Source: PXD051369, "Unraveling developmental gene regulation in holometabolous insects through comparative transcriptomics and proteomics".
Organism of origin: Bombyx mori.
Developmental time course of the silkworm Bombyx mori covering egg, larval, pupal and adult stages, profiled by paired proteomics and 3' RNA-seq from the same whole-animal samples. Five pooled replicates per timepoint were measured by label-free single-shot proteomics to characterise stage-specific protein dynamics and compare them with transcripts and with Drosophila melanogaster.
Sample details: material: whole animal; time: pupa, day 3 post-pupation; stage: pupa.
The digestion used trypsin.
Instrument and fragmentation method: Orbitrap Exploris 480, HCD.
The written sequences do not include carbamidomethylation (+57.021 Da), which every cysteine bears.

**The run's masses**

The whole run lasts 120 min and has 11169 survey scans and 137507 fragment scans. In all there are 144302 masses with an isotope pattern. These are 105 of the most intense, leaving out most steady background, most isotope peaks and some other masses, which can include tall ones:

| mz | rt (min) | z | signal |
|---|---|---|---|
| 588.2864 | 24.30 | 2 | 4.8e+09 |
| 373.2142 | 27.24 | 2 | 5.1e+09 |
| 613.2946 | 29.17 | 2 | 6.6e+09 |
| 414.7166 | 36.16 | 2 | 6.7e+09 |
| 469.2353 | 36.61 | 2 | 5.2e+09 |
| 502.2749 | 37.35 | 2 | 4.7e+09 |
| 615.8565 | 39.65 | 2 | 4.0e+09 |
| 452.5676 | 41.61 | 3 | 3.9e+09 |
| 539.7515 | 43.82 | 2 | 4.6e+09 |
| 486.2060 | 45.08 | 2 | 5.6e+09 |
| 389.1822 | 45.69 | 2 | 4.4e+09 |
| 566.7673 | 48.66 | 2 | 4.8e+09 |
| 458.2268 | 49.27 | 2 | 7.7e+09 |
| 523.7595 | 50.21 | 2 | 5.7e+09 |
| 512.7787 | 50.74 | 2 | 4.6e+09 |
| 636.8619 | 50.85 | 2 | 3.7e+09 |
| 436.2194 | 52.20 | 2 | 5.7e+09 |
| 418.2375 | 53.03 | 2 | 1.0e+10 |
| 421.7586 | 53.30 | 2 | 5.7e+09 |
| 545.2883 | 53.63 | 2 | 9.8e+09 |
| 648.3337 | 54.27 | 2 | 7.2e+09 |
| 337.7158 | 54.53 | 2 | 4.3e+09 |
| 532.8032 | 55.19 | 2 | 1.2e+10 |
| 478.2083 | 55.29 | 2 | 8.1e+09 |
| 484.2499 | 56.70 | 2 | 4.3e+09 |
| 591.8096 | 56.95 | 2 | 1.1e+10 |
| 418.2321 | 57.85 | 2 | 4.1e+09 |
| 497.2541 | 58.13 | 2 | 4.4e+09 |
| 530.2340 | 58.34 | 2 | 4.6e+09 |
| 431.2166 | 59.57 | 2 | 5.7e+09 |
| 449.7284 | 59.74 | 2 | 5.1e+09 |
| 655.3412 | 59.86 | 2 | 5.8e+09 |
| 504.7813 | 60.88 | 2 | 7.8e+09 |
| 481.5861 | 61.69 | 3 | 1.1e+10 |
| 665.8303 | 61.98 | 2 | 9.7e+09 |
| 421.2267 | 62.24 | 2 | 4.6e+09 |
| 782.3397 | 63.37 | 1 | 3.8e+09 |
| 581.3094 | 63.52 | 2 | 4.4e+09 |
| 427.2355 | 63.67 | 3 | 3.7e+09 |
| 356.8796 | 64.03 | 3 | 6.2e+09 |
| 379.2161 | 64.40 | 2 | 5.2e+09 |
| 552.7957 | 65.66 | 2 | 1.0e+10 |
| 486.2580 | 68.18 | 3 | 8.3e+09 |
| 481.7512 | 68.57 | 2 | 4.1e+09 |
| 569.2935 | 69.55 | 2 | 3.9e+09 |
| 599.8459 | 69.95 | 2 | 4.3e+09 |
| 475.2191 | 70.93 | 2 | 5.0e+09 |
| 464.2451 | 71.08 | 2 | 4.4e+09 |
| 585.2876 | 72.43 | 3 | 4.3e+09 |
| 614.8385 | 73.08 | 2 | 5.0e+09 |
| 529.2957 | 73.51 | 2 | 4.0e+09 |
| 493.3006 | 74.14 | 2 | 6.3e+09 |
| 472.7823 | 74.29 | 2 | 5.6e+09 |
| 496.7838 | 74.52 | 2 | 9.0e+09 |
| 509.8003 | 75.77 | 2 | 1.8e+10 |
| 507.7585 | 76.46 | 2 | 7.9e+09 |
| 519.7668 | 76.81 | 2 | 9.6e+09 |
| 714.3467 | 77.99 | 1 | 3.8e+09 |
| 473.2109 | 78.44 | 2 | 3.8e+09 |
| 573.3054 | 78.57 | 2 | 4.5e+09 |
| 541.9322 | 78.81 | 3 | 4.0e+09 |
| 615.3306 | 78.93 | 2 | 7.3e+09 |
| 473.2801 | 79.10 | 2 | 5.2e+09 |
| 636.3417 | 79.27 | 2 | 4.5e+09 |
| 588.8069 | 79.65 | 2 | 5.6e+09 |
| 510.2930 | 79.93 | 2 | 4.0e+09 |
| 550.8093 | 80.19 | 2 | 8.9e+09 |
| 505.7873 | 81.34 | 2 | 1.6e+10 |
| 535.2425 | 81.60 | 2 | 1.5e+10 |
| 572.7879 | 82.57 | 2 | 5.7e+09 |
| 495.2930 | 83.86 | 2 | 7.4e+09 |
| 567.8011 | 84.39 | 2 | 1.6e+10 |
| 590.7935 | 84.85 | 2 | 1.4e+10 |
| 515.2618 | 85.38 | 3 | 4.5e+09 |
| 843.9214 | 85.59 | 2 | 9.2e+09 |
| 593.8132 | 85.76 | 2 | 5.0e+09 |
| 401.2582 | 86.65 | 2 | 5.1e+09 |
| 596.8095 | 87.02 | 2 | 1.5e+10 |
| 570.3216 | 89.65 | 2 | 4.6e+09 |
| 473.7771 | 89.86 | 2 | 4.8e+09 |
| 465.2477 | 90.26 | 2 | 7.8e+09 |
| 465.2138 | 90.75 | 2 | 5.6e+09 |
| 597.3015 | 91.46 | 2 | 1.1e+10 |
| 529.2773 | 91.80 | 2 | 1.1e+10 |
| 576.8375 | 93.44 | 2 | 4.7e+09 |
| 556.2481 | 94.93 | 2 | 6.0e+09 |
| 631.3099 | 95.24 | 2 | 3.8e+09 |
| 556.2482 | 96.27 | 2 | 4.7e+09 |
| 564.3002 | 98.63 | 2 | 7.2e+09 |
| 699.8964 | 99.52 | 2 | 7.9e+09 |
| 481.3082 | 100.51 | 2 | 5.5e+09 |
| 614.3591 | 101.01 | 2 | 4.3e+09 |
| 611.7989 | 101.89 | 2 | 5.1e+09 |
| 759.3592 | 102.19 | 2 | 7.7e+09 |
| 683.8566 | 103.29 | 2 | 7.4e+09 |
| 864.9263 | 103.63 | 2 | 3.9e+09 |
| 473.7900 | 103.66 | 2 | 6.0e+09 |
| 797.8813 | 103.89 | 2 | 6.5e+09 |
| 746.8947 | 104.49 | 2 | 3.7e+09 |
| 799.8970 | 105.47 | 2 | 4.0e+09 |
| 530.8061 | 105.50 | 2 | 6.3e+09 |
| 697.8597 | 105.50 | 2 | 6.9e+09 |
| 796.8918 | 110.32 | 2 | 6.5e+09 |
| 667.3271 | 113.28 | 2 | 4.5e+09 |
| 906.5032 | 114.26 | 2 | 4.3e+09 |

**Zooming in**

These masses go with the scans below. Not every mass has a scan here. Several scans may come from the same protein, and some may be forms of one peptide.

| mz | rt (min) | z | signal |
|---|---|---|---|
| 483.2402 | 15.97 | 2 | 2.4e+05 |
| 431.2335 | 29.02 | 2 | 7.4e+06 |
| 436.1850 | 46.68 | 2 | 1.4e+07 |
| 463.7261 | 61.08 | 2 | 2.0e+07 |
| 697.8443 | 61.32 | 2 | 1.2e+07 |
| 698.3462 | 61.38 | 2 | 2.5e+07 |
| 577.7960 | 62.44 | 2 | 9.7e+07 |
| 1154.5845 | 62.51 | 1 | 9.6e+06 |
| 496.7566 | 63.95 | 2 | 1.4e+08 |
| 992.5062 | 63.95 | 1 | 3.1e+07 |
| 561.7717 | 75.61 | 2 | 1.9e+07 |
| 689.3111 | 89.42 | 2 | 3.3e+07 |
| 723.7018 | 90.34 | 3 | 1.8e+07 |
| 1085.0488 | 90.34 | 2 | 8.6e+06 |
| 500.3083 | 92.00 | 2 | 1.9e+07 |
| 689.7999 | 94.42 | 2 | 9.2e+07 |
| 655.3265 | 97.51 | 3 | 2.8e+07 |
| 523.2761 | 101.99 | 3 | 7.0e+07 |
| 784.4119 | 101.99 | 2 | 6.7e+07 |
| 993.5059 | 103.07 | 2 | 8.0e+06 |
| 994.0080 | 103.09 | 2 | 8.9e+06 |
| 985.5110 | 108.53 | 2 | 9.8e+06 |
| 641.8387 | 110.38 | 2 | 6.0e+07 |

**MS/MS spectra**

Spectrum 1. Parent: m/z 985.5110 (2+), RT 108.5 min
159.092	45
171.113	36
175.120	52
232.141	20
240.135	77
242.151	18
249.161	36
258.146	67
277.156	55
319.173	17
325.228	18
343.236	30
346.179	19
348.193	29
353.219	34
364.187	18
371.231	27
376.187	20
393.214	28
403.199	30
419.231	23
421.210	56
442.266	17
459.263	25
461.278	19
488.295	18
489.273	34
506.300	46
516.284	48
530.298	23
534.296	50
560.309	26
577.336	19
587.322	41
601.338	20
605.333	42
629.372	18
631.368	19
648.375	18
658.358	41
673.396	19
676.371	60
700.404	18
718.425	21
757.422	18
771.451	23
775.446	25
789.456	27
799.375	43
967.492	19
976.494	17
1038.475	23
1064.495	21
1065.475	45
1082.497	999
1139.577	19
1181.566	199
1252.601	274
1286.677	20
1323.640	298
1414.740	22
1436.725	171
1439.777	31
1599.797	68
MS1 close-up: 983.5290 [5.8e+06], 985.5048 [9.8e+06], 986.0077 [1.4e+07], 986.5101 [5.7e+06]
Peak identities:
- y1, 175.120
- y2, 232.141
- y3, 319.173
- y7, 799.375
- y10, 1082.497
- y11, 1181.566
- y12, 1252.601
- y13, 1323.640
- y14, 1436.725
- y15, 1599.797
- b2, 171.113
- b3, 258.146
- b4, 371.231
- b5, 534.296
- b8, 789.456
- y10-H2O, 1064.495
- y10-NH3, 1065.475
- b3-H2O, 240.135
- b4-H2O, 353.219
- b5-H2O, 516.284
- b6-H2O, 629.372
- b7-H2O, 700.404
- b8-H2O, 771.451
- a4, 343.236
- a5, 506.300
- precursor-H2O²⁺, 976.494
- internal-AAV, 242.151
- internal-LY-CO, 249.161
- internal-LY, 277.156
- internal-SLY-H2O, 346.179
- internal-YLA, 348.193
- internal-SLY, 364.187
- internal-YLAA, 419.231
- internal-GSLY, 421.210
- internal-LYLA, 461.278
Proposed sequence: IGSLYLAAVPGEFTTMSGR
ID confidence: very high, 99%
Could also be: none found
From: Neutral ceramidase (A0A8R2HNY3)

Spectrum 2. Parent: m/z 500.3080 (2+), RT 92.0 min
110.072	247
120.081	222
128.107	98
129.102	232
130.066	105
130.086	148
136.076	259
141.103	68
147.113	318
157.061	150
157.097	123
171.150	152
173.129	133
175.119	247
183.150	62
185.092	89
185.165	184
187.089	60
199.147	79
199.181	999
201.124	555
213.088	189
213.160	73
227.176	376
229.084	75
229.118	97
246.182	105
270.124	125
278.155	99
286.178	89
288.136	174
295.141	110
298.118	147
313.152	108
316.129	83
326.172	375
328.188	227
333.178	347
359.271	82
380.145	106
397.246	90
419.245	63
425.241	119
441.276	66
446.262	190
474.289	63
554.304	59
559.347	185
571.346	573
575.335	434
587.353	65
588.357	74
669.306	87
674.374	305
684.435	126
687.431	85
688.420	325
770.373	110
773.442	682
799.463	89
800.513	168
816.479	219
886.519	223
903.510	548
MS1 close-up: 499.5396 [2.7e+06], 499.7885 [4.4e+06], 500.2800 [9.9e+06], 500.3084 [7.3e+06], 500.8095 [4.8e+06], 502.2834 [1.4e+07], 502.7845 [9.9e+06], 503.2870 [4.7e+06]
Peak identities:
- y1, 147.113
- y3, 333.178
- y4, 446.262
- y5, 559.347
- y6, 674.374
- y7, 773.442
- y8, 886.519
- b2, 227.176
- b4, 441.276
- y1-H2O, 129.102
- y1-NH3, 130.086
- a2, 199.181
- internal-LVD, 328.188
Proposed sequence: LLVDLIGEK
ID confidence: very high, 99%
Could also be: none found
From: ribonucleoside-diphosphate reductase (BmRNRS, H9JVE7)

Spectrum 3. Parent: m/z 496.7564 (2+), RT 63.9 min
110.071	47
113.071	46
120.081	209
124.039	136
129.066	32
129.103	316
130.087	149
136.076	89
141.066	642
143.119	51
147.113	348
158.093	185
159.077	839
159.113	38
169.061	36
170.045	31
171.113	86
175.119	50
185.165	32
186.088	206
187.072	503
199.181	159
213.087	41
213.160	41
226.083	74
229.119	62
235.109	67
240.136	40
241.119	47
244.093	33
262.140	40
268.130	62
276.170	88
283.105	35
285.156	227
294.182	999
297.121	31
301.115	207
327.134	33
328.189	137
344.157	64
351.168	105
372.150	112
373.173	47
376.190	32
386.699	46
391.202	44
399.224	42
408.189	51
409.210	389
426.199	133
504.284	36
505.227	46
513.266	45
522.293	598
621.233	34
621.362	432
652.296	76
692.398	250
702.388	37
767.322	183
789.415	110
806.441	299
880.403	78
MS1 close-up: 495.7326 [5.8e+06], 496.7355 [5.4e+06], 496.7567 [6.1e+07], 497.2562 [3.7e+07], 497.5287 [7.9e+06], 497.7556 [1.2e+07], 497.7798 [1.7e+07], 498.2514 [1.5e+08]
Peak identities:
- y1, 147.113
- y2, 294.182
- y3, 409.210
- y4, 522.293
- y5, 621.362
- y6, 692.398
- y7, 806.441
- b2, 187.072
- b3, 301.115
- b4, 372.150
- y1-H2O, 129.103
- y1-NH3, 130.087
- y2-H2O, 276.170
- y3-H2O, 391.202
- y4-H2O, 504.284
- y7-NH3, 789.415
- b2-H2O, 169.061
- b3-H2O, 283.105
- a2, 159.077
- a4, 344.157
- internal-AV-CO, 143.119
- internal-NA-CO, 158.093
- internal-AV, 171.113
- internal-VL-CO, 185.165
- internal-NA, 186.088
- internal-VL, 213.160
- internal-EN-H2O, 226.083
- internal-LD, 229.119
- internal-EN, 244.093
- internal-NAV, 285.156
- internal-VLD, 328.189
- internal-LDF, 376.190
- internal-AVLD, 399.224
- Imm-F, 120.081
Proposed sequence: GENAVLDFK
ID confidence: very high, 99%
Could also be: none found
From: Signal peptidase complex subunit 3 (778464, Q1HQ14)

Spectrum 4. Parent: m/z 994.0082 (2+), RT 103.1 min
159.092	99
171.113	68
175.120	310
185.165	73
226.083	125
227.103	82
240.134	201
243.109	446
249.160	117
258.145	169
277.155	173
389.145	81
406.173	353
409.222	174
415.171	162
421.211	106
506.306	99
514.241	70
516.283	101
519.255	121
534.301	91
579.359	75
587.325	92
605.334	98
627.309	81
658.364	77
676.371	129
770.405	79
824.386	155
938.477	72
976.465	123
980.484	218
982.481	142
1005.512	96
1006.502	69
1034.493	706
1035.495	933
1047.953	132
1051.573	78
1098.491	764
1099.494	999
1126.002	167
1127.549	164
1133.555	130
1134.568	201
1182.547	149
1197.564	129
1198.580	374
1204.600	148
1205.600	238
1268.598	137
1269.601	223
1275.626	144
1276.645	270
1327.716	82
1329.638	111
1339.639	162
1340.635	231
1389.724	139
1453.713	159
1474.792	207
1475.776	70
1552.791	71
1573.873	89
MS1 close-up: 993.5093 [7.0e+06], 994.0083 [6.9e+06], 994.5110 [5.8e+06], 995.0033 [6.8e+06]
Peak identities:
- y1, 175.120
- y10, 1098.491
- y11, 1197.564
- y12, 1268.598
- y13, 1339.639
- b2, 171.113
- b3, 258.145
- b5, 534.301
- y10-CH4SO, 1034.493
- y11-CH4SO, 1133.555
- y12-CH4SO, 1204.600
- b3-H2O, 240.134
- b5-H2O, 516.283
- y10-CH4SO 13C, 1035.495
- y10 13C, 1099.494
- y11-CH4SO 13C, 1134.568
- y12-CH4SO 13C, 1205.600
- y12 13C, 1269.601
- y13 13C, 1340.635
Proposed sequence: IGSLYLAAVPGEFTTM(+15.99)SGR selected as M+1
ID confidence: low, 60%
Could also be: IGSLYLAAVP(+15.99)GEFTTMSGR selected as M+1 [very low, 30%]
From: Neutral ceramidase (A0A8R2HNY3)

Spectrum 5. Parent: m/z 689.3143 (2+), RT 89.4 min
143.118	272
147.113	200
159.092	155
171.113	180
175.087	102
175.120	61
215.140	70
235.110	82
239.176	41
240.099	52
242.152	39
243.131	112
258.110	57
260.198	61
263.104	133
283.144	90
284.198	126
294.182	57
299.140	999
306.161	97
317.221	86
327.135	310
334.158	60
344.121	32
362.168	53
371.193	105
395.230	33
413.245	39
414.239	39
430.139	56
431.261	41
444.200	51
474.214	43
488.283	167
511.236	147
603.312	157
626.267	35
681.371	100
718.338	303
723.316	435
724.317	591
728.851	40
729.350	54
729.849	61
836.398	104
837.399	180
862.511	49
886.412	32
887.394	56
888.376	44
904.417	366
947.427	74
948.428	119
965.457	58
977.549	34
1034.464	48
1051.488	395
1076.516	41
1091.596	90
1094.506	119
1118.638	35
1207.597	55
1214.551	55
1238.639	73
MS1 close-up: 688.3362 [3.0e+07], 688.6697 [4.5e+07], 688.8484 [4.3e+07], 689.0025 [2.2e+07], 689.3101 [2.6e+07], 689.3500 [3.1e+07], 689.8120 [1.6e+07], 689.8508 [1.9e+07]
Peak identities:
- y1, 147.113
- y2, 260.198
- y3, 317.221
- y4, 431.261
- y5, 488.283
- y6, 603.312
- y7, 718.338
- y8, 904.417
- y9, 1051.488
- y10, 1214.551
- b2, 327.135
- y4-NH3, 414.239
- y8-H2O, 886.412
- y8-NH3, 887.394
- y8-NH3²⁺, 444.200
- y9-NH3, 1034.464
- a2, 299.140
- internal-GL-CO, 143.118
- internal-GL, 171.113
- internal-FW-CO, 306.161
- internal-FW, 334.158
- internal-DGNG, 344.121
- Imm-W, 159.092
Proposed sequence: YYFWDDGNGLK
ID confidence: high, 90%
Could also be: none found
From: Signal peptidase complex subunit 3 (778464, Q1HQ14)

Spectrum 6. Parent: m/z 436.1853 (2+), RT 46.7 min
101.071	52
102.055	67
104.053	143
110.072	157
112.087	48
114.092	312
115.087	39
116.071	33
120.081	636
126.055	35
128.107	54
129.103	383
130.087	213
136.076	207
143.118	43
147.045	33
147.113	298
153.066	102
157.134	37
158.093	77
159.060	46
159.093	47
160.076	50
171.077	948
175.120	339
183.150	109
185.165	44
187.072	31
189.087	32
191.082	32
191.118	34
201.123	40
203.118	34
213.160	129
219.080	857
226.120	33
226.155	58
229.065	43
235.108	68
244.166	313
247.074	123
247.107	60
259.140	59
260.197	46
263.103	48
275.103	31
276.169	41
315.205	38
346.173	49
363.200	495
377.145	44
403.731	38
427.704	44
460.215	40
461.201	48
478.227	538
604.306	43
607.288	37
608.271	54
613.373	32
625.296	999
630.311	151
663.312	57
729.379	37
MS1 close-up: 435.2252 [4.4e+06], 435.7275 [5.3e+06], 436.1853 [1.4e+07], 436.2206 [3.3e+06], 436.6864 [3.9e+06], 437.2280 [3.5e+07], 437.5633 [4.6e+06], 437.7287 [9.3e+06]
Peak identities:
- y1, 175.120
- y2, 276.169
- y3, 363.200
- y4, 478.227
- y5, 625.296
- b2, 247.074
- y1-NH3, 158.093
- y2-NH3, 259.140
- y3-NH3, 346.173
- y4-H2O, 460.215
- y4-NH3, 461.201
- y5-H2O, 607.288
- y5-NH3, 608.271
- b2-H2O, 229.065
- a2, 219.080
- internal-ST-H2O, 171.077
- internal-ST, 189.087
- internal-FD-CO, 235.108
- internal-FD, 263.103
- Imm-M, 104.053
- Imm-R-NH3, 112.087
- Imm-F, 120.081
Proposed sequence: DMFDSTR
ID confidence: high, 95%
Could also be: none found
From: Neutral ceramidase (A0A8R2HNY3)

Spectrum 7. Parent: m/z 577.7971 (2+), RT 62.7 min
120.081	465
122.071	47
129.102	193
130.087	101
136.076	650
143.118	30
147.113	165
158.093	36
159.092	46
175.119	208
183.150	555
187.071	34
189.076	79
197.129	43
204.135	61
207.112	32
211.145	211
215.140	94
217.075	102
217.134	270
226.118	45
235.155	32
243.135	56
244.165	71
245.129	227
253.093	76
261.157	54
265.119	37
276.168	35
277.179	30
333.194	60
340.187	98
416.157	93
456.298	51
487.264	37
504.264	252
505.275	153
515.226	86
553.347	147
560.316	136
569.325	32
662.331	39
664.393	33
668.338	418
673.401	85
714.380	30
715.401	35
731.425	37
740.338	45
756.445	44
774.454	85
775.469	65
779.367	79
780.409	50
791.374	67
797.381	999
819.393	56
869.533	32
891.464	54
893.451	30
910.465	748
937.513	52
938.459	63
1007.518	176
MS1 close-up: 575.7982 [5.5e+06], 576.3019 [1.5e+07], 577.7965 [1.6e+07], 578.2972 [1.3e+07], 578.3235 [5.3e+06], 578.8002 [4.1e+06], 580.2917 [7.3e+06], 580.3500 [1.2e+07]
Peak identities:
- y1, 175.119
- y2, 276.168
- y4, 505.275
- y5, 668.338
- y6, 797.381
- y7, 910.465
- y8, 1007.518
- y8²⁺, 504.264
- b2, 245.129
- y1-NH3, 158.093
- y4-H2O, 487.264
- y6-H2O, 779.367
- a2, 217.134
- internal-PI-CO, 183.150
- internal-PI, 211.145
- internal-IE-CO, 215.140
- internal-IE, 243.135
- internal-YT, 265.119
- internal-PIE, 340.187
- Imm-F, 120.081
- Imm-Y, 136.076
Proposed sequence: FPIEYTQTR
ID confidence: very high, 99%
Could also be: none found
From: Signal peptidase complex subunit 3 (778464, Q1HQ14)

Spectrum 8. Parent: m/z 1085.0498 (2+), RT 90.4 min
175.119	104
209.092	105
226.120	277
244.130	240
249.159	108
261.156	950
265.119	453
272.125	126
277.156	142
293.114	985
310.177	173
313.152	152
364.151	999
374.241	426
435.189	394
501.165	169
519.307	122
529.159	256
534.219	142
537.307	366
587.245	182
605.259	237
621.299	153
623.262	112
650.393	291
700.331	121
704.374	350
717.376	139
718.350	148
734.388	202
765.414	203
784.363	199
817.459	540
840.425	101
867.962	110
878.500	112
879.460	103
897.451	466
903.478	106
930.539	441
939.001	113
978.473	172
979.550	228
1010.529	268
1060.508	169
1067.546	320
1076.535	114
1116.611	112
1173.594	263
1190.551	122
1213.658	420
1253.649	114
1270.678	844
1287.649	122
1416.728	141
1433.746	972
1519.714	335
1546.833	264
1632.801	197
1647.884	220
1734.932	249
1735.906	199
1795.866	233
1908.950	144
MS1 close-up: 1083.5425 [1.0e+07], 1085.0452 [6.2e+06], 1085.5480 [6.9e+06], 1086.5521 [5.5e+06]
Peak identities:
- y2, 261.156
- y3, 374.241
- y4, 537.307
- y5, 650.393
- y6, 765.414
- y7, 878.500
- y8, 979.550
- y9, 1116.611
- y10, 1213.658
- y11, 1270.678
- y12, 1433.746
- y12²⁺, 717.376
- y13, 1546.833
- y14, 1647.884
- y15, 1734.932
- y15²⁺, 867.962
- y16²⁺, 903.478
- y17²⁺, 939.001
- b2, 293.114
- b3, 364.151
- b4, 435.189
- b6, 623.262
- b11, 1190.551
- b14, 1519.714
- b15, 1632.801
- b16, 1795.866
- b17, 1908.950
- y2-NH3, 244.130
- y11-NH3, 1253.649
- y12-NH3, 1416.728
- b6-H2O, 605.259
- b7-H2O, 718.350
- a2, 265.119
- precursor-NH3²⁺, 1076.535
- internal-IY-CO, 249.159
- internal-EAA, 272.125
- internal-IY, 277.156
Proposed sequence: YEAASTIYGPHTLDIYLNK
ID confidence: very high, 99%
Could also be: none found
From: Neutral ceramidase (A0A8R2HNY3)

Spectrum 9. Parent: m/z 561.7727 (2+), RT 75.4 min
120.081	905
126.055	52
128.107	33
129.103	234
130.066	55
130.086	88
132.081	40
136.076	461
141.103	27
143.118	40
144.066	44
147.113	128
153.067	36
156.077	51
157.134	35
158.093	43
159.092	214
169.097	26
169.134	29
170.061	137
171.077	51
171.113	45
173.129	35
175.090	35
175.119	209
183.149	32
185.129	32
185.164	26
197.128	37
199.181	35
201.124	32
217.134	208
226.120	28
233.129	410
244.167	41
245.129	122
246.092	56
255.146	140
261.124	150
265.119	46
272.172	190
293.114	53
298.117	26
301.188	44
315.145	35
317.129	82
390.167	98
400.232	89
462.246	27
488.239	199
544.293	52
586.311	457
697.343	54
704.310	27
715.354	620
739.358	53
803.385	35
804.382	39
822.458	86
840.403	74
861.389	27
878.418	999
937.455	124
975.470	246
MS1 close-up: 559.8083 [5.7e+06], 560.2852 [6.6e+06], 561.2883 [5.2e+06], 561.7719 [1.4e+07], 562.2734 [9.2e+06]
Peak identities:
- y1, 175.119
- y2, 272.172
- y3, 400.232
- y4, 586.311
- y5, 715.354
- y6, 878.418
- y7, 975.470
- y7²⁺, 488.239
- b2, 245.129
- y1-NH3, 158.093
- y2-NH3, 255.146
- y5-H2O, 697.343
- y6-NH3, 861.389
- a2, 217.134
- internal-QP, 226.120
- internal-PY-CO, 233.129
- internal-PY, 261.124
- internal-YE-CO, 265.119
- internal-YE, 293.114
- internal-WQ, 315.145
- internal-PYE, 390.167
- internal-PYEWQ, 704.310
- Imm-F, 120.081
- Imm-Y, 136.076
- Imm-W, 159.092
Proposed sequence: FPYEWQPR
ID confidence: very high, 99%
Could also be: none found
From: Neutral ceramidase (A0A8R2HNY3)

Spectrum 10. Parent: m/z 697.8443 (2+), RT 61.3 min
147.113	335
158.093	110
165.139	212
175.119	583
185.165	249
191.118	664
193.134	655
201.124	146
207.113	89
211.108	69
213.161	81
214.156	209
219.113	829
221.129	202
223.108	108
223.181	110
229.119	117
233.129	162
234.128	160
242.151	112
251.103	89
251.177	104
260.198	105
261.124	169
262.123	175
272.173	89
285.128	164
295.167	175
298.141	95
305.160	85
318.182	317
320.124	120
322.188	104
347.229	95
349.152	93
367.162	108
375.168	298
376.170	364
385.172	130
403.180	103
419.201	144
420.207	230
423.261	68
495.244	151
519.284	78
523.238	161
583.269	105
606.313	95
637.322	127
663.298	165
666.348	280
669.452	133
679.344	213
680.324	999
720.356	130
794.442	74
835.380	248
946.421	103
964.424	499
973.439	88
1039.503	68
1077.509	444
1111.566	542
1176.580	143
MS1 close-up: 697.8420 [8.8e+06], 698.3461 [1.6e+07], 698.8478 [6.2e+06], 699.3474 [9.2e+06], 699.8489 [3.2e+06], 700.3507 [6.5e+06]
Peak identities:
- y1, 147.113
- y3, 347.229
- y5, 519.284
- y6, 606.313
- y7, 720.356
- y8, 835.380
- y9, 964.424
- y10, 1077.509
- y11, 1176.580
- b2, 219.113
- b3, 318.182
- y9-H2O, 946.421
- a2, 191.118
Proposed sequence: AFVIEDNSGDTVK
ID confidence: very high, 99%
Could also be: none found
From: Neutral ceramidase (A0A8R2HNY3)

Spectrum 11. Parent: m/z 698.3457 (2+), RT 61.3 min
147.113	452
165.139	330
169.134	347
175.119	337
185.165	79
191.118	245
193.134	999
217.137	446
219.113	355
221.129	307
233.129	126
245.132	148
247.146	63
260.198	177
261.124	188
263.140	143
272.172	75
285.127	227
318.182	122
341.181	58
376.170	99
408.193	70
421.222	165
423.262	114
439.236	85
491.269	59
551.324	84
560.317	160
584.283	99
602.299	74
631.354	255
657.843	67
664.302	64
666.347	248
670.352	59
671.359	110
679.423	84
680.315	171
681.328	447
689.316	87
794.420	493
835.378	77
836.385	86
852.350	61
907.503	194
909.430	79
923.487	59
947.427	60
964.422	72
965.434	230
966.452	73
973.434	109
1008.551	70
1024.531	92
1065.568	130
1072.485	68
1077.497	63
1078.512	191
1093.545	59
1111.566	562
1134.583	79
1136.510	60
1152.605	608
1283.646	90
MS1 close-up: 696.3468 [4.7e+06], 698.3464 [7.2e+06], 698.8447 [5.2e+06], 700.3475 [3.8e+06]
Peak identities:
- y1, 147.113
- y8, 835.378
- y9, 964.422
- y10, 1077.497
- b2, 219.113
- b3, 318.182
- a2, 191.118
- y8 13C, 836.385
Proposed sequence: AFVIEDNSGDTVK selected as M+1
ID confidence: moderate, 75%
Could also be: none found
From: Neutral ceramidase (A0A8R2HNY3), if the peptide is right

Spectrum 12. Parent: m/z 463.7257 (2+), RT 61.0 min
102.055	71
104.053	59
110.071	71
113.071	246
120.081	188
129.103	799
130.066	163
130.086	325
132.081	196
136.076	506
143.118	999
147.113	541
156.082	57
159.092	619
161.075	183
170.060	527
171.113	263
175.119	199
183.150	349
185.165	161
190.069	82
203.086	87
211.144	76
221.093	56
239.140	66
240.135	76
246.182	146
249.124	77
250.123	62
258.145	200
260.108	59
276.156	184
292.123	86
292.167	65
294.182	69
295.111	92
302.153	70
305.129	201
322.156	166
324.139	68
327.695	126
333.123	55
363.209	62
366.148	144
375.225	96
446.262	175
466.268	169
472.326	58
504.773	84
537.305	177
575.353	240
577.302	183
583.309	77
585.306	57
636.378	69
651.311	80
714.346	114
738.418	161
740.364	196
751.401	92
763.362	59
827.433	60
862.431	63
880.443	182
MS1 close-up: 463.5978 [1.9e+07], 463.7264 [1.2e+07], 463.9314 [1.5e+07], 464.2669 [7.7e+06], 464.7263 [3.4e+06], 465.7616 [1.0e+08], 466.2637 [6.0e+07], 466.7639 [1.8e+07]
Peak identities:
- y1, 147.113
- y2, 276.156
- y3, 375.225
- y4, 446.262
- y5, 577.302
- y6, 740.364
- y1-H2O, 129.103
- y1-NH3, 130.086
- y2-H2O, 258.145
- a2, 322.156
- internal-MAV, 302.153
- internal-YMA, 366.148
- Imm-E, 102.055
- Imm-M, 104.053
- Imm-Y, 136.076
- Imm-W, 159.092
Proposed sequence: WYMAVEK
ID confidence: very high, 99%
Could also be: none found
From: Neutral ceramidase (A0A8R2HNY3)
Probable co-eluting peptide: AVPLKEDVAGYVK (3+, m/z 463.60): b2 171.113, y2 246.182, y4 466.268, y5 537.305, y7 751.401, y8 880.443

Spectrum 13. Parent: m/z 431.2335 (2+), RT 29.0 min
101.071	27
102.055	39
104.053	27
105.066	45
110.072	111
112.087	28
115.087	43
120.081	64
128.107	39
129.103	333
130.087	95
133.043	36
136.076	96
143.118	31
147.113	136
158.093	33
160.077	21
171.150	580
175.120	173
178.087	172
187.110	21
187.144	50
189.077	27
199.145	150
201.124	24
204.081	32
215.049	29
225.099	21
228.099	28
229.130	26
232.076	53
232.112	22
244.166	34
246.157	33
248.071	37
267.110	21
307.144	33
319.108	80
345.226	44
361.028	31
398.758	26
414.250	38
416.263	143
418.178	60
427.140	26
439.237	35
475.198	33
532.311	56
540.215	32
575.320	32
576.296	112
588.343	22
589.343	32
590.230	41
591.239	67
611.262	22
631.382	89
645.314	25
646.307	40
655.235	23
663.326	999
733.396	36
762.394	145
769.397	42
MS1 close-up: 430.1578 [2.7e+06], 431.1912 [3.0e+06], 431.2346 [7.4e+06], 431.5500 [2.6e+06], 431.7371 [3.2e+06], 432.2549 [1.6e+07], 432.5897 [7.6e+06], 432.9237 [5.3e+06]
Peak identities:
- y1, 175.120
- y2, 246.157
- y3, 345.226
- y4, 416.263
- y5, 576.296
- y6, 663.326
- y7, 762.394
- b2, 199.145
- y1-NH3, 158.093
- y2-NH3, 229.130
- y6-H2O, 645.314
- a2, 171.150
- internal-VS, 187.110
- internal-CA-CO, 204.081
- internal-CA, 232.076
- internal-SC, 248.071
- internal-SCA, 319.108
- internal-VSCA, 418.178
- Imm-R-NH3, 112.087
- Imm-C(cam), 133.043
Proposed sequence: VVSCAVAR
ID confidence: very high, 99%
Could also be: none found
From: Neutral ceramidase (A0A8R2HNY3)

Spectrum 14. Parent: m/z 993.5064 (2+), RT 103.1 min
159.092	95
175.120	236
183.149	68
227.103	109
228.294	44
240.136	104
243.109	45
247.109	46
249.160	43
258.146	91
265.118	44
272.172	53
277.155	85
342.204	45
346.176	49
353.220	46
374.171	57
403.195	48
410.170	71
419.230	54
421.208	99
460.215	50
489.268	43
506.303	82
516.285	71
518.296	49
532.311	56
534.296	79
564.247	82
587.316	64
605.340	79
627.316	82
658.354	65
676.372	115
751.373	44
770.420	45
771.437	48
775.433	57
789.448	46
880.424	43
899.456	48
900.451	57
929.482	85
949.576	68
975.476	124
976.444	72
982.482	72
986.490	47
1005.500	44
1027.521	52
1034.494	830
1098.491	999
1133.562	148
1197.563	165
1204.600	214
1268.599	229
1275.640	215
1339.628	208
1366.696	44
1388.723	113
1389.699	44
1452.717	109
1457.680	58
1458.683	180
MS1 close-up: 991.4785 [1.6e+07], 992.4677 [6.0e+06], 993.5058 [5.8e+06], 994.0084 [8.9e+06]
Against scan 1, this peptide measures about 15.99 Da heavier. Shared peaks include scan 1's b3, b5, b8 and y1. Moved by the same mass: scan 1's y10 to 1098.491, y11 to 1197.563, y12 to 1268.599, y13 to 1339.628, y14 to 1452.717.
Peak identities:
- y1, 175.120
- y10, 1098.491
- y11, 1197.563
- y12, 1268.599
- y13, 1339.628
- y14, 1452.717
- b3, 258.146
- b5, 534.296
- b8, 789.448
- y7-CH4SO, 751.373
- y8-CH4SO, 880.424
- y10-CH4SO, 1034.494
- y11-CH4SO, 1133.562
- y12-CH4SO, 1204.600
- y13-CH4SO, 1275.640
- y14-CH4SO, 1388.723
- y17-H2O²⁺, 899.456
- b3-H2O, 240.136
- b4-H2O, 353.220
- b5-H2O, 516.285
- b8-H2O, 771.437
- internal-YLAA, 419.230
- internal-GSLY, 421.208
Proposed sequence: IGSLYLAAVPGEFTTM(+15.99)SGR
ID confidence: high, 90%
Could also be: none found
From: Neutral ceramidase (A0A8R2HNY3)

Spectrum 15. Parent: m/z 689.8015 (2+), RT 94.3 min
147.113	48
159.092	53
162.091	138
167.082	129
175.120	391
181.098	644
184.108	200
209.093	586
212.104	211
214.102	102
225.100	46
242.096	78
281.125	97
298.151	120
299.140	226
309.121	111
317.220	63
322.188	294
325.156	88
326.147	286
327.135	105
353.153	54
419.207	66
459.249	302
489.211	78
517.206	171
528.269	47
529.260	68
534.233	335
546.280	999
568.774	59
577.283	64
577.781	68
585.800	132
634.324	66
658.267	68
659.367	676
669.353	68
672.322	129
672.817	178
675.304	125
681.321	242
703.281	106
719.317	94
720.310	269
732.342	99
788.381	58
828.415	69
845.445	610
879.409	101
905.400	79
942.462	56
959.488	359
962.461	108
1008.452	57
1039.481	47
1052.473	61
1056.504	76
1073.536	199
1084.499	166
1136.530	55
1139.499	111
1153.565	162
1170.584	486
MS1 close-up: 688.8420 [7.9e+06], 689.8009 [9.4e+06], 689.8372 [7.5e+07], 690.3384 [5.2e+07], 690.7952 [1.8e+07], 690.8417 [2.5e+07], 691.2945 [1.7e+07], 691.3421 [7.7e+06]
Relative to scan 5, this peptide measures about 0.97 Da heavier. Shared peaks include that scan's b2, y1 and y3. Moved by the same mass: scan 5's y7 to 719.317, y8 to 905.400, y9 to 1052.473.
Peak identities:
- y1, 147.113
- y3, 317.220
- y7, 719.317
- y8, 905.400
- y9, 1052.473
- b2, 327.135
- b2-H2O, 309.121
- a2, 299.140
- Imm-W, 159.092
Proposed sequence: YYFWDDGN(+0.98)GLK
ID confidence: low, 60%
Could also be: none found
From: Signal peptidase complex subunit 3 (778464, Q1HQ14), if the peptide is right

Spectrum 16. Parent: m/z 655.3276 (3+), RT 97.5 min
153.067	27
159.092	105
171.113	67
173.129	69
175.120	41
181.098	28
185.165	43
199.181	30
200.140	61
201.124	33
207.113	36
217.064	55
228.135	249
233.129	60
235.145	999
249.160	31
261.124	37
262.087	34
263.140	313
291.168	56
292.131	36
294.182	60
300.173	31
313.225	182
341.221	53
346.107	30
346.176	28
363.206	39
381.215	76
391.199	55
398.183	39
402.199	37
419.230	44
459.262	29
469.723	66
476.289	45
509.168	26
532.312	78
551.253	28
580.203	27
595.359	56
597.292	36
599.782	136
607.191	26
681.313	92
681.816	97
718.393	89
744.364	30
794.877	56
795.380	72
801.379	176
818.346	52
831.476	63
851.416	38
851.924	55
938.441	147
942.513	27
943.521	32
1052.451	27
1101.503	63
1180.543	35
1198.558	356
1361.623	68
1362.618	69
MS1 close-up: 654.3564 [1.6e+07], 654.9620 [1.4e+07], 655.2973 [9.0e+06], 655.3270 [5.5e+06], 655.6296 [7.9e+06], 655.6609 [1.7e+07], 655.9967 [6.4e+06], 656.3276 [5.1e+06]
Peak identities:
- y2, 294.182
- y3, 381.215
- y5, 597.292
- y6, 744.364
- y7, 801.379
- y8, 938.441
- y8²⁺, 469.723
- y9, 1101.503
- y9²⁺, 551.253
- y10, 1198.558
- y10²⁺, 599.782
- y11, 1361.623
- y11²⁺, 681.313
- y14²⁺, 794.877
- y15²⁺, 851.416
- b2, 263.140
- y3-H2O, 363.206
- y10-H2O, 1180.543
- a2, 235.145
- internal-LG, 171.113
- internal-LGG, 228.135
- internal-YP-CO, 233.129
- internal-YP, 261.124
- internal-LGGI, 341.221
- internal-GGIY, 391.199
- internal-PYH, 398.183
- y11²⁺ 13C, 681.816
- y14²⁺ 13C, 795.380
- y15²⁺ 13C, 851.924
- y11 13C, 1362.618
Proposed sequence: YVLGGIYPYHGFTDSFK
ID confidence: very high, 99%
Could also be: none found
From: Neutral ceramidase (A0A8R2HNY3)

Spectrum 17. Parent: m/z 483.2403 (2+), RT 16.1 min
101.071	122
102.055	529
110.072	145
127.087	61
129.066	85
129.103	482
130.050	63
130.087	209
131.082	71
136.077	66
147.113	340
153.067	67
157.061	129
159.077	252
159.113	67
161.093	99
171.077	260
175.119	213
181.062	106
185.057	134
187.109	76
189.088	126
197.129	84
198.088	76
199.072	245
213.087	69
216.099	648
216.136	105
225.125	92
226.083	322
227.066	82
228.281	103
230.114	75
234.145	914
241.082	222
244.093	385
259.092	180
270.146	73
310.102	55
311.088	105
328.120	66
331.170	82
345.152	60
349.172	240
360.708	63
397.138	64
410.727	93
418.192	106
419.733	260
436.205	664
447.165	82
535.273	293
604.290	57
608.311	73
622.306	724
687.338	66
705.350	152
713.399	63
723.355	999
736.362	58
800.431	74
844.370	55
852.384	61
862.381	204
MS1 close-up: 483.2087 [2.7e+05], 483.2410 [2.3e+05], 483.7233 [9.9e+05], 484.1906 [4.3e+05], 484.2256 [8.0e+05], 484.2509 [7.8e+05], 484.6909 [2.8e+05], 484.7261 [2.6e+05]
Peak identities:
- y1, 147.113
- y5, 608.311
- y6, 736.362
- b2, 159.077
- b3, 230.114
- y1-H2O, 129.103
- y1-NH3, 130.087
- y8-CH4SO, 800.431
- a2, 131.082
- Imm-Q, 101.071
Proposed sequence: TGAQM(+15.99)NTVK
ID confidence: moderate, 70%
Could also be: none found
From: Signal peptidase complex subunit 3 (778464, Q1HQ14), if the peptide is right

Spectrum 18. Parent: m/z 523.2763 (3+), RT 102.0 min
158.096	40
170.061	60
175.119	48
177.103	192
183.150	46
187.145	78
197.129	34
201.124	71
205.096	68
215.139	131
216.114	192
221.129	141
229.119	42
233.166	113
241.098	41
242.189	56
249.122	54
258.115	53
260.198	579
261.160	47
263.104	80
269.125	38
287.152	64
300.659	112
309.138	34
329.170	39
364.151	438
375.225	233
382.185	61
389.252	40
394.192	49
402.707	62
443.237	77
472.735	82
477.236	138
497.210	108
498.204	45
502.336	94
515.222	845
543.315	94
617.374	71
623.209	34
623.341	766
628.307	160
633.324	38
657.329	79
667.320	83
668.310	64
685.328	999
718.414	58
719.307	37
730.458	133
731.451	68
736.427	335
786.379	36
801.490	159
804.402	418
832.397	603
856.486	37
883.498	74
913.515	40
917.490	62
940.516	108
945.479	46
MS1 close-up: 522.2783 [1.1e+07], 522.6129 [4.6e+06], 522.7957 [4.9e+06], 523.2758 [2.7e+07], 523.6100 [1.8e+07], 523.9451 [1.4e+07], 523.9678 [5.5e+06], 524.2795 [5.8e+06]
Peak identities:
- y2, 260.198
- y3, 375.225
- y5, 623.341
- y6, 736.427
- y7, 883.498
- y8, 940.516
- b4, 515.222
- b4²⁺, 258.115
- b5, 628.307
- b6, 685.328
- b7, 832.397
- b8, 945.479
- y2-H2O, 242.189
- y6-H2O, 718.414
- y11-NH3²⁺, 633.324
- b2-NH3, 269.125
- b3-H2O, 382.185
- b4-H2O, 497.210
- b6-H2O, 667.320
- a6, 657.329
- a7, 804.402
- a8, 917.490
- internal-GF-CO, 177.103
- internal-LT-CO, 187.145
- internal-LT-H2O, 197.129
- internal-DL-CO, 201.124
- internal-GF, 205.096
- internal-LT, 215.139
- internal-TF-CO, 221.129
- internal-DL, 229.119
- internal-FL-CO, 233.166
- internal-TF, 249.122
- internal-FL, 261.160
- internal-FD, 263.104
- internal-TFD, 364.151
- internal-LTFD, 477.236
Proposed sequence: ERNDLGFLTFDLK
ID confidence: very high, 99%
Could also be: none found
From: Signal peptidase complex subunit 3 (778464, Q1HQ14)

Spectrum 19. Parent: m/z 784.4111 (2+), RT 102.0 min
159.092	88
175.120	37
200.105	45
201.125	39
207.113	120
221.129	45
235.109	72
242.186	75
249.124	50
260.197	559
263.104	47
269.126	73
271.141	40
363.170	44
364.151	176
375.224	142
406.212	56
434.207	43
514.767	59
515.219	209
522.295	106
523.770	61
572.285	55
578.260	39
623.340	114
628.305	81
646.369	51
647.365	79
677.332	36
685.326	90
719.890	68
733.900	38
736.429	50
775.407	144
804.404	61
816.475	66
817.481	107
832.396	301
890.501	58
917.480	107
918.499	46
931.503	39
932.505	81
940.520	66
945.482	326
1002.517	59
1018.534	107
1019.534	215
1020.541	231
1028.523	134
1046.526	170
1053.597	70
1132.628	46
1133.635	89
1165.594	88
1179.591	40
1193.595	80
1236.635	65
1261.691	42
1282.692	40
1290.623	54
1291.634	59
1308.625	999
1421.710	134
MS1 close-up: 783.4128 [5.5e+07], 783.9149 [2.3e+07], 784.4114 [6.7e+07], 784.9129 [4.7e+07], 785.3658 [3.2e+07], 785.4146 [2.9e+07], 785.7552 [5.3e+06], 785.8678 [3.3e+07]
The same neutral mass as scan 18, in a different charge state and at about the same time. The peaks in common include scan 18's b6, b7, b8, y2, y3, y5, y6 and y8.
Peak identities:
- y2, 260.197
- y3, 375.224
- y4, 522.295
- y5, 623.340
- y6, 736.429
- y8, 940.520
- y9, 1053.597
- y11, 1282.692
- y12²⁺, 719.890
- b4, 515.219
- b5, 628.305
- b6, 685.326
- b7, 832.396
- b8, 945.482
- b9, 1046.526
- b9²⁺, 523.770
- b10, 1193.595
- b11, 1308.625
- b12, 1421.710
- y2-H2O, 242.186
- b2-NH3, 269.126
- b9-H2O, 1028.523
- b9-H2O²⁺, 514.767
- b11-H2O, 1290.623
- a7, 804.404
- a8, 917.480
- a9, 1018.534
- precursor-H2O²⁺, 775.407
- internal-TF-CO, 221.129
- internal-FD-CO, 235.109
- internal-TF, 249.124
- internal-FD, 263.104
- internal-TFD, 364.151
- b11-H2O 13C, 1291.634
Proposed sequence: ERNDLGFLTFDLK
ID confidence: very high, 99%
Could also be: none found
From: Signal peptidase complex subunit 3 (778464, Q1HQ14)

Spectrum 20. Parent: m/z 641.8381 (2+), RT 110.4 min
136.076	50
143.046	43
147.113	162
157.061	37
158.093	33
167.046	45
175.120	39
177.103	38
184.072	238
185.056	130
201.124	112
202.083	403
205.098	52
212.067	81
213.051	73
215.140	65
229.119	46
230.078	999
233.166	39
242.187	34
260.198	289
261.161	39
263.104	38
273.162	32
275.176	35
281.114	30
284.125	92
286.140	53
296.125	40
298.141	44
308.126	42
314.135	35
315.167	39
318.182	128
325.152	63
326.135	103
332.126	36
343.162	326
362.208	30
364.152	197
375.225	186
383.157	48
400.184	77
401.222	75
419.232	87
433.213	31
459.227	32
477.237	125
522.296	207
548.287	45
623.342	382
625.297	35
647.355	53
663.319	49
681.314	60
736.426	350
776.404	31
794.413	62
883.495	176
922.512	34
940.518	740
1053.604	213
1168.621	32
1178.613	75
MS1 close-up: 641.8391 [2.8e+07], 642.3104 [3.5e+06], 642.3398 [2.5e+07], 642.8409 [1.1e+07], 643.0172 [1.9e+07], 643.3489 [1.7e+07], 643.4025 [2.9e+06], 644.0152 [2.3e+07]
Relative to scan 18, the neutral mass is about 285.15 Da lighter. The peaks in common include that scan's y2, y3, y5, y6, y7 and y8. Moved by the same mass: scan 18's b4 to 230.078 (b2 here), b5 to 343.162 (b3 here), b6 to 400.184 (b4 here).
Peak identities:
- y1, 147.113
- y2, 260.198
- y3, 375.225
- y4, 522.296
- y5, 623.342
- y6, 736.426
- y7, 883.495
- y8, 940.518
- y9, 1053.604
- y10, 1168.621
- b2, 230.078
- b3, 343.162
- b4, 400.184
- y2-H2O, 242.187
- y8-H2O, 922.512
- b2-H2O, 212.067
- b2-NH3, 213.051
- b3-H2O, 325.152
- b3-NH3, 326.135
- b4-NH3, 383.157
- a2, 202.083
- a3, 315.167
- internal-GF-CO, 177.103
- internal-DL-CO, 201.124
- internal-GF, 205.098
- internal-LT, 215.140
- internal-DL, 229.119
- internal-FL-CO, 233.166
- internal-FL, 261.161
- internal-FD, 263.104
- internal-DLG, 286.140
- internal-LGF, 318.182
- internal-FLT, 362.208
- internal-TFD, 364.152
- internal-GFLT, 419.232
- internal-DLGF, 433.213
- internal-LTFD, 477.237
Proposed sequence: NDLGFLTFDLK
ID confidence: very high, 99%
Could also be: none found
From: Signal peptidase complex subunit 3 (778464, Q1HQ14)

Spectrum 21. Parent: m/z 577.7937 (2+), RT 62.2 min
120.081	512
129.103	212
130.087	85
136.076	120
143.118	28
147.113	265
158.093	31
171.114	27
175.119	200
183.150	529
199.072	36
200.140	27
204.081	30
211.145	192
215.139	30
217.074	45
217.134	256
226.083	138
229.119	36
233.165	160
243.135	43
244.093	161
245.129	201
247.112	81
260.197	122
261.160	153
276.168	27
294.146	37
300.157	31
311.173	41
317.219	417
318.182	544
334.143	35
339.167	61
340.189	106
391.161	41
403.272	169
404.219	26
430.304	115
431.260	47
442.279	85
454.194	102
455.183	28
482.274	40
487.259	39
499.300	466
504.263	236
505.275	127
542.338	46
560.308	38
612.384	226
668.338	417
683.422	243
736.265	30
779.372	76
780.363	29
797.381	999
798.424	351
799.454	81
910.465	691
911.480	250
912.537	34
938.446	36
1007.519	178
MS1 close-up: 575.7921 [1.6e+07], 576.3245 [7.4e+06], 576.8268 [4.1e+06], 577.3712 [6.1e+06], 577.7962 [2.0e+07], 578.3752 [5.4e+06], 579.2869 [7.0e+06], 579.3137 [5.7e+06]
The same precursor as scan 7. The peaks in common include scan 7's y1, y2, y4, y5, y6, y7, y8 and y8²⁺.
Peak identities:
- y1, 175.119
- y2, 276.168
- y4, 505.275
- y5, 668.338
- y6, 797.381
- y7, 910.465
- y8, 1007.519
- y8²⁺, 504.263
- b2, 245.129
- b4, 487.259
- y1-NH3, 158.093
- y6-H2O, 779.372
- a2, 217.134
- internal-PI-CO, 183.150
- internal-PI, 211.145
- internal-IE-CO, 215.139
- internal-IE, 243.135
- internal-PIE, 340.189
- Imm-F, 120.081
- Imm-Y, 136.076
Proposed sequence: FPIEYTQTR
ID confidence: high, 90%
Could also be: none found
From: Signal peptidase complex subunit 3 (778464, Q1HQ14)

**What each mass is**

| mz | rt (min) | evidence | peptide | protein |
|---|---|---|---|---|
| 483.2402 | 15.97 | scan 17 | TGAQM(+15.99)NTVK (uncertain) | Signal peptidase complex subunit 3 (Q1HQ14), if the peptide is right |
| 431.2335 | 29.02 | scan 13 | VVSCAVAR | Neutral ceramidase (A0A8R2HNY3) |
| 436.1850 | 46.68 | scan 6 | DMFDSTR | Neutral ceramidase (A0A8R2HNY3) |
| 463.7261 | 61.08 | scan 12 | WYMAVEK | Neutral ceramidase (A0A8R2HNY3) |
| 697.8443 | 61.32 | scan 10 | AFVIEDNSGDTVK | Neutral ceramidase (A0A8R2HNY3) |
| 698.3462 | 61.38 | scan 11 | AFVIEDNSGDTVK selected as M+1 (uncertain) | Neutral ceramidase (A0A8R2HNY3), if the peptide is right |
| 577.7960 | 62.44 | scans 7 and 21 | FPIEYTQTR | Signal peptidase complex subunit 3 (Q1HQ14) |
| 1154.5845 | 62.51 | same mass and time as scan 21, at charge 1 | FPIEYTQTR | Signal peptidase complex subunit 3 (Q1HQ14) |
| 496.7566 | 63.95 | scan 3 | GENAVLDFK | Signal peptidase complex subunit 3 (Q1HQ14) |
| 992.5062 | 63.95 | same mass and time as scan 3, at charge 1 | GENAVLDFK | Signal peptidase complex subunit 3 (Q1HQ14) |
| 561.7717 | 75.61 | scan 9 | FPYEWQPR | Neutral ceramidase (A0A8R2HNY3) |
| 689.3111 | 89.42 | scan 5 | YYFWDDGNGLK | Signal peptidase complex subunit 3 (Q1HQ14) |
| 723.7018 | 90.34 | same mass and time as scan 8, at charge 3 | YEAASTIYGPHTLDIYLNK | Neutral ceramidase (A0A8R2HNY3) |
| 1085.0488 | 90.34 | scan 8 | YEAASTIYGPHTLDIYLNK | Neutral ceramidase (A0A8R2HNY3) |
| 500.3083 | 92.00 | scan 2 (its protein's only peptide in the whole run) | LLVDLIGEK | BmRNRS (rests on one peptide) |
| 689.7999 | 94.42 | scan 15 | YYFWDDGN(+0.98)GLK (uncertain) | Signal peptidase complex subunit 3 (Q1HQ14), if the peptide is right |
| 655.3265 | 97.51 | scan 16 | YVLGGIYPYHGFTDSFK | Neutral ceramidase (A0A8R2HNY3) |
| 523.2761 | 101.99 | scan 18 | ERNDLGFLTFDLK | Signal peptidase complex subunit 3 (Q1HQ14) |
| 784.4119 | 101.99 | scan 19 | ERNDLGFLTFDLK | Signal peptidase complex subunit 3 (Q1HQ14) |
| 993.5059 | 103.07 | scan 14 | IGSLYLAAVPGEFTTM(+15.99)SGR | Neutral ceramidase (A0A8R2HNY3) |
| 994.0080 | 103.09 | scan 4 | IGSLYLAAVPGEFTTM(+15.99)SGR selected as M+1 (site uncertain) | Neutral ceramidase (A0A8R2HNY3) |
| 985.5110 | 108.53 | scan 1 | IGSLYLAAVPGEFTTMSGR | Neutral ceramidase (A0A8R2HNY3) |
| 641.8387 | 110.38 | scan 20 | NDLGFLTFDLK | Signal peptidase complex subunit 3 (Q1HQ14) |

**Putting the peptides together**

- Scans 1, 4, 6, 8, 9, 10, 12, 13, 14 and 16: 8 peptides of Neutral ceramidase (A0A8R2HNY3). These scans cover residues 61-73, 313-319, 441-475, 515-533, 613-619 and 680-696 of its 698 residues. Scan 11 may belong here too.
- Scans 3, 5, 7, 18, 19, 20 and 21: 5 peptides of Signal peptidase complex subunit 3 (778464, Q1HQ14). These scans cover residues 59-71, 113-121, 127-137 and 170-178 of its 179 residues. Scans 15 and 17 may belong here too.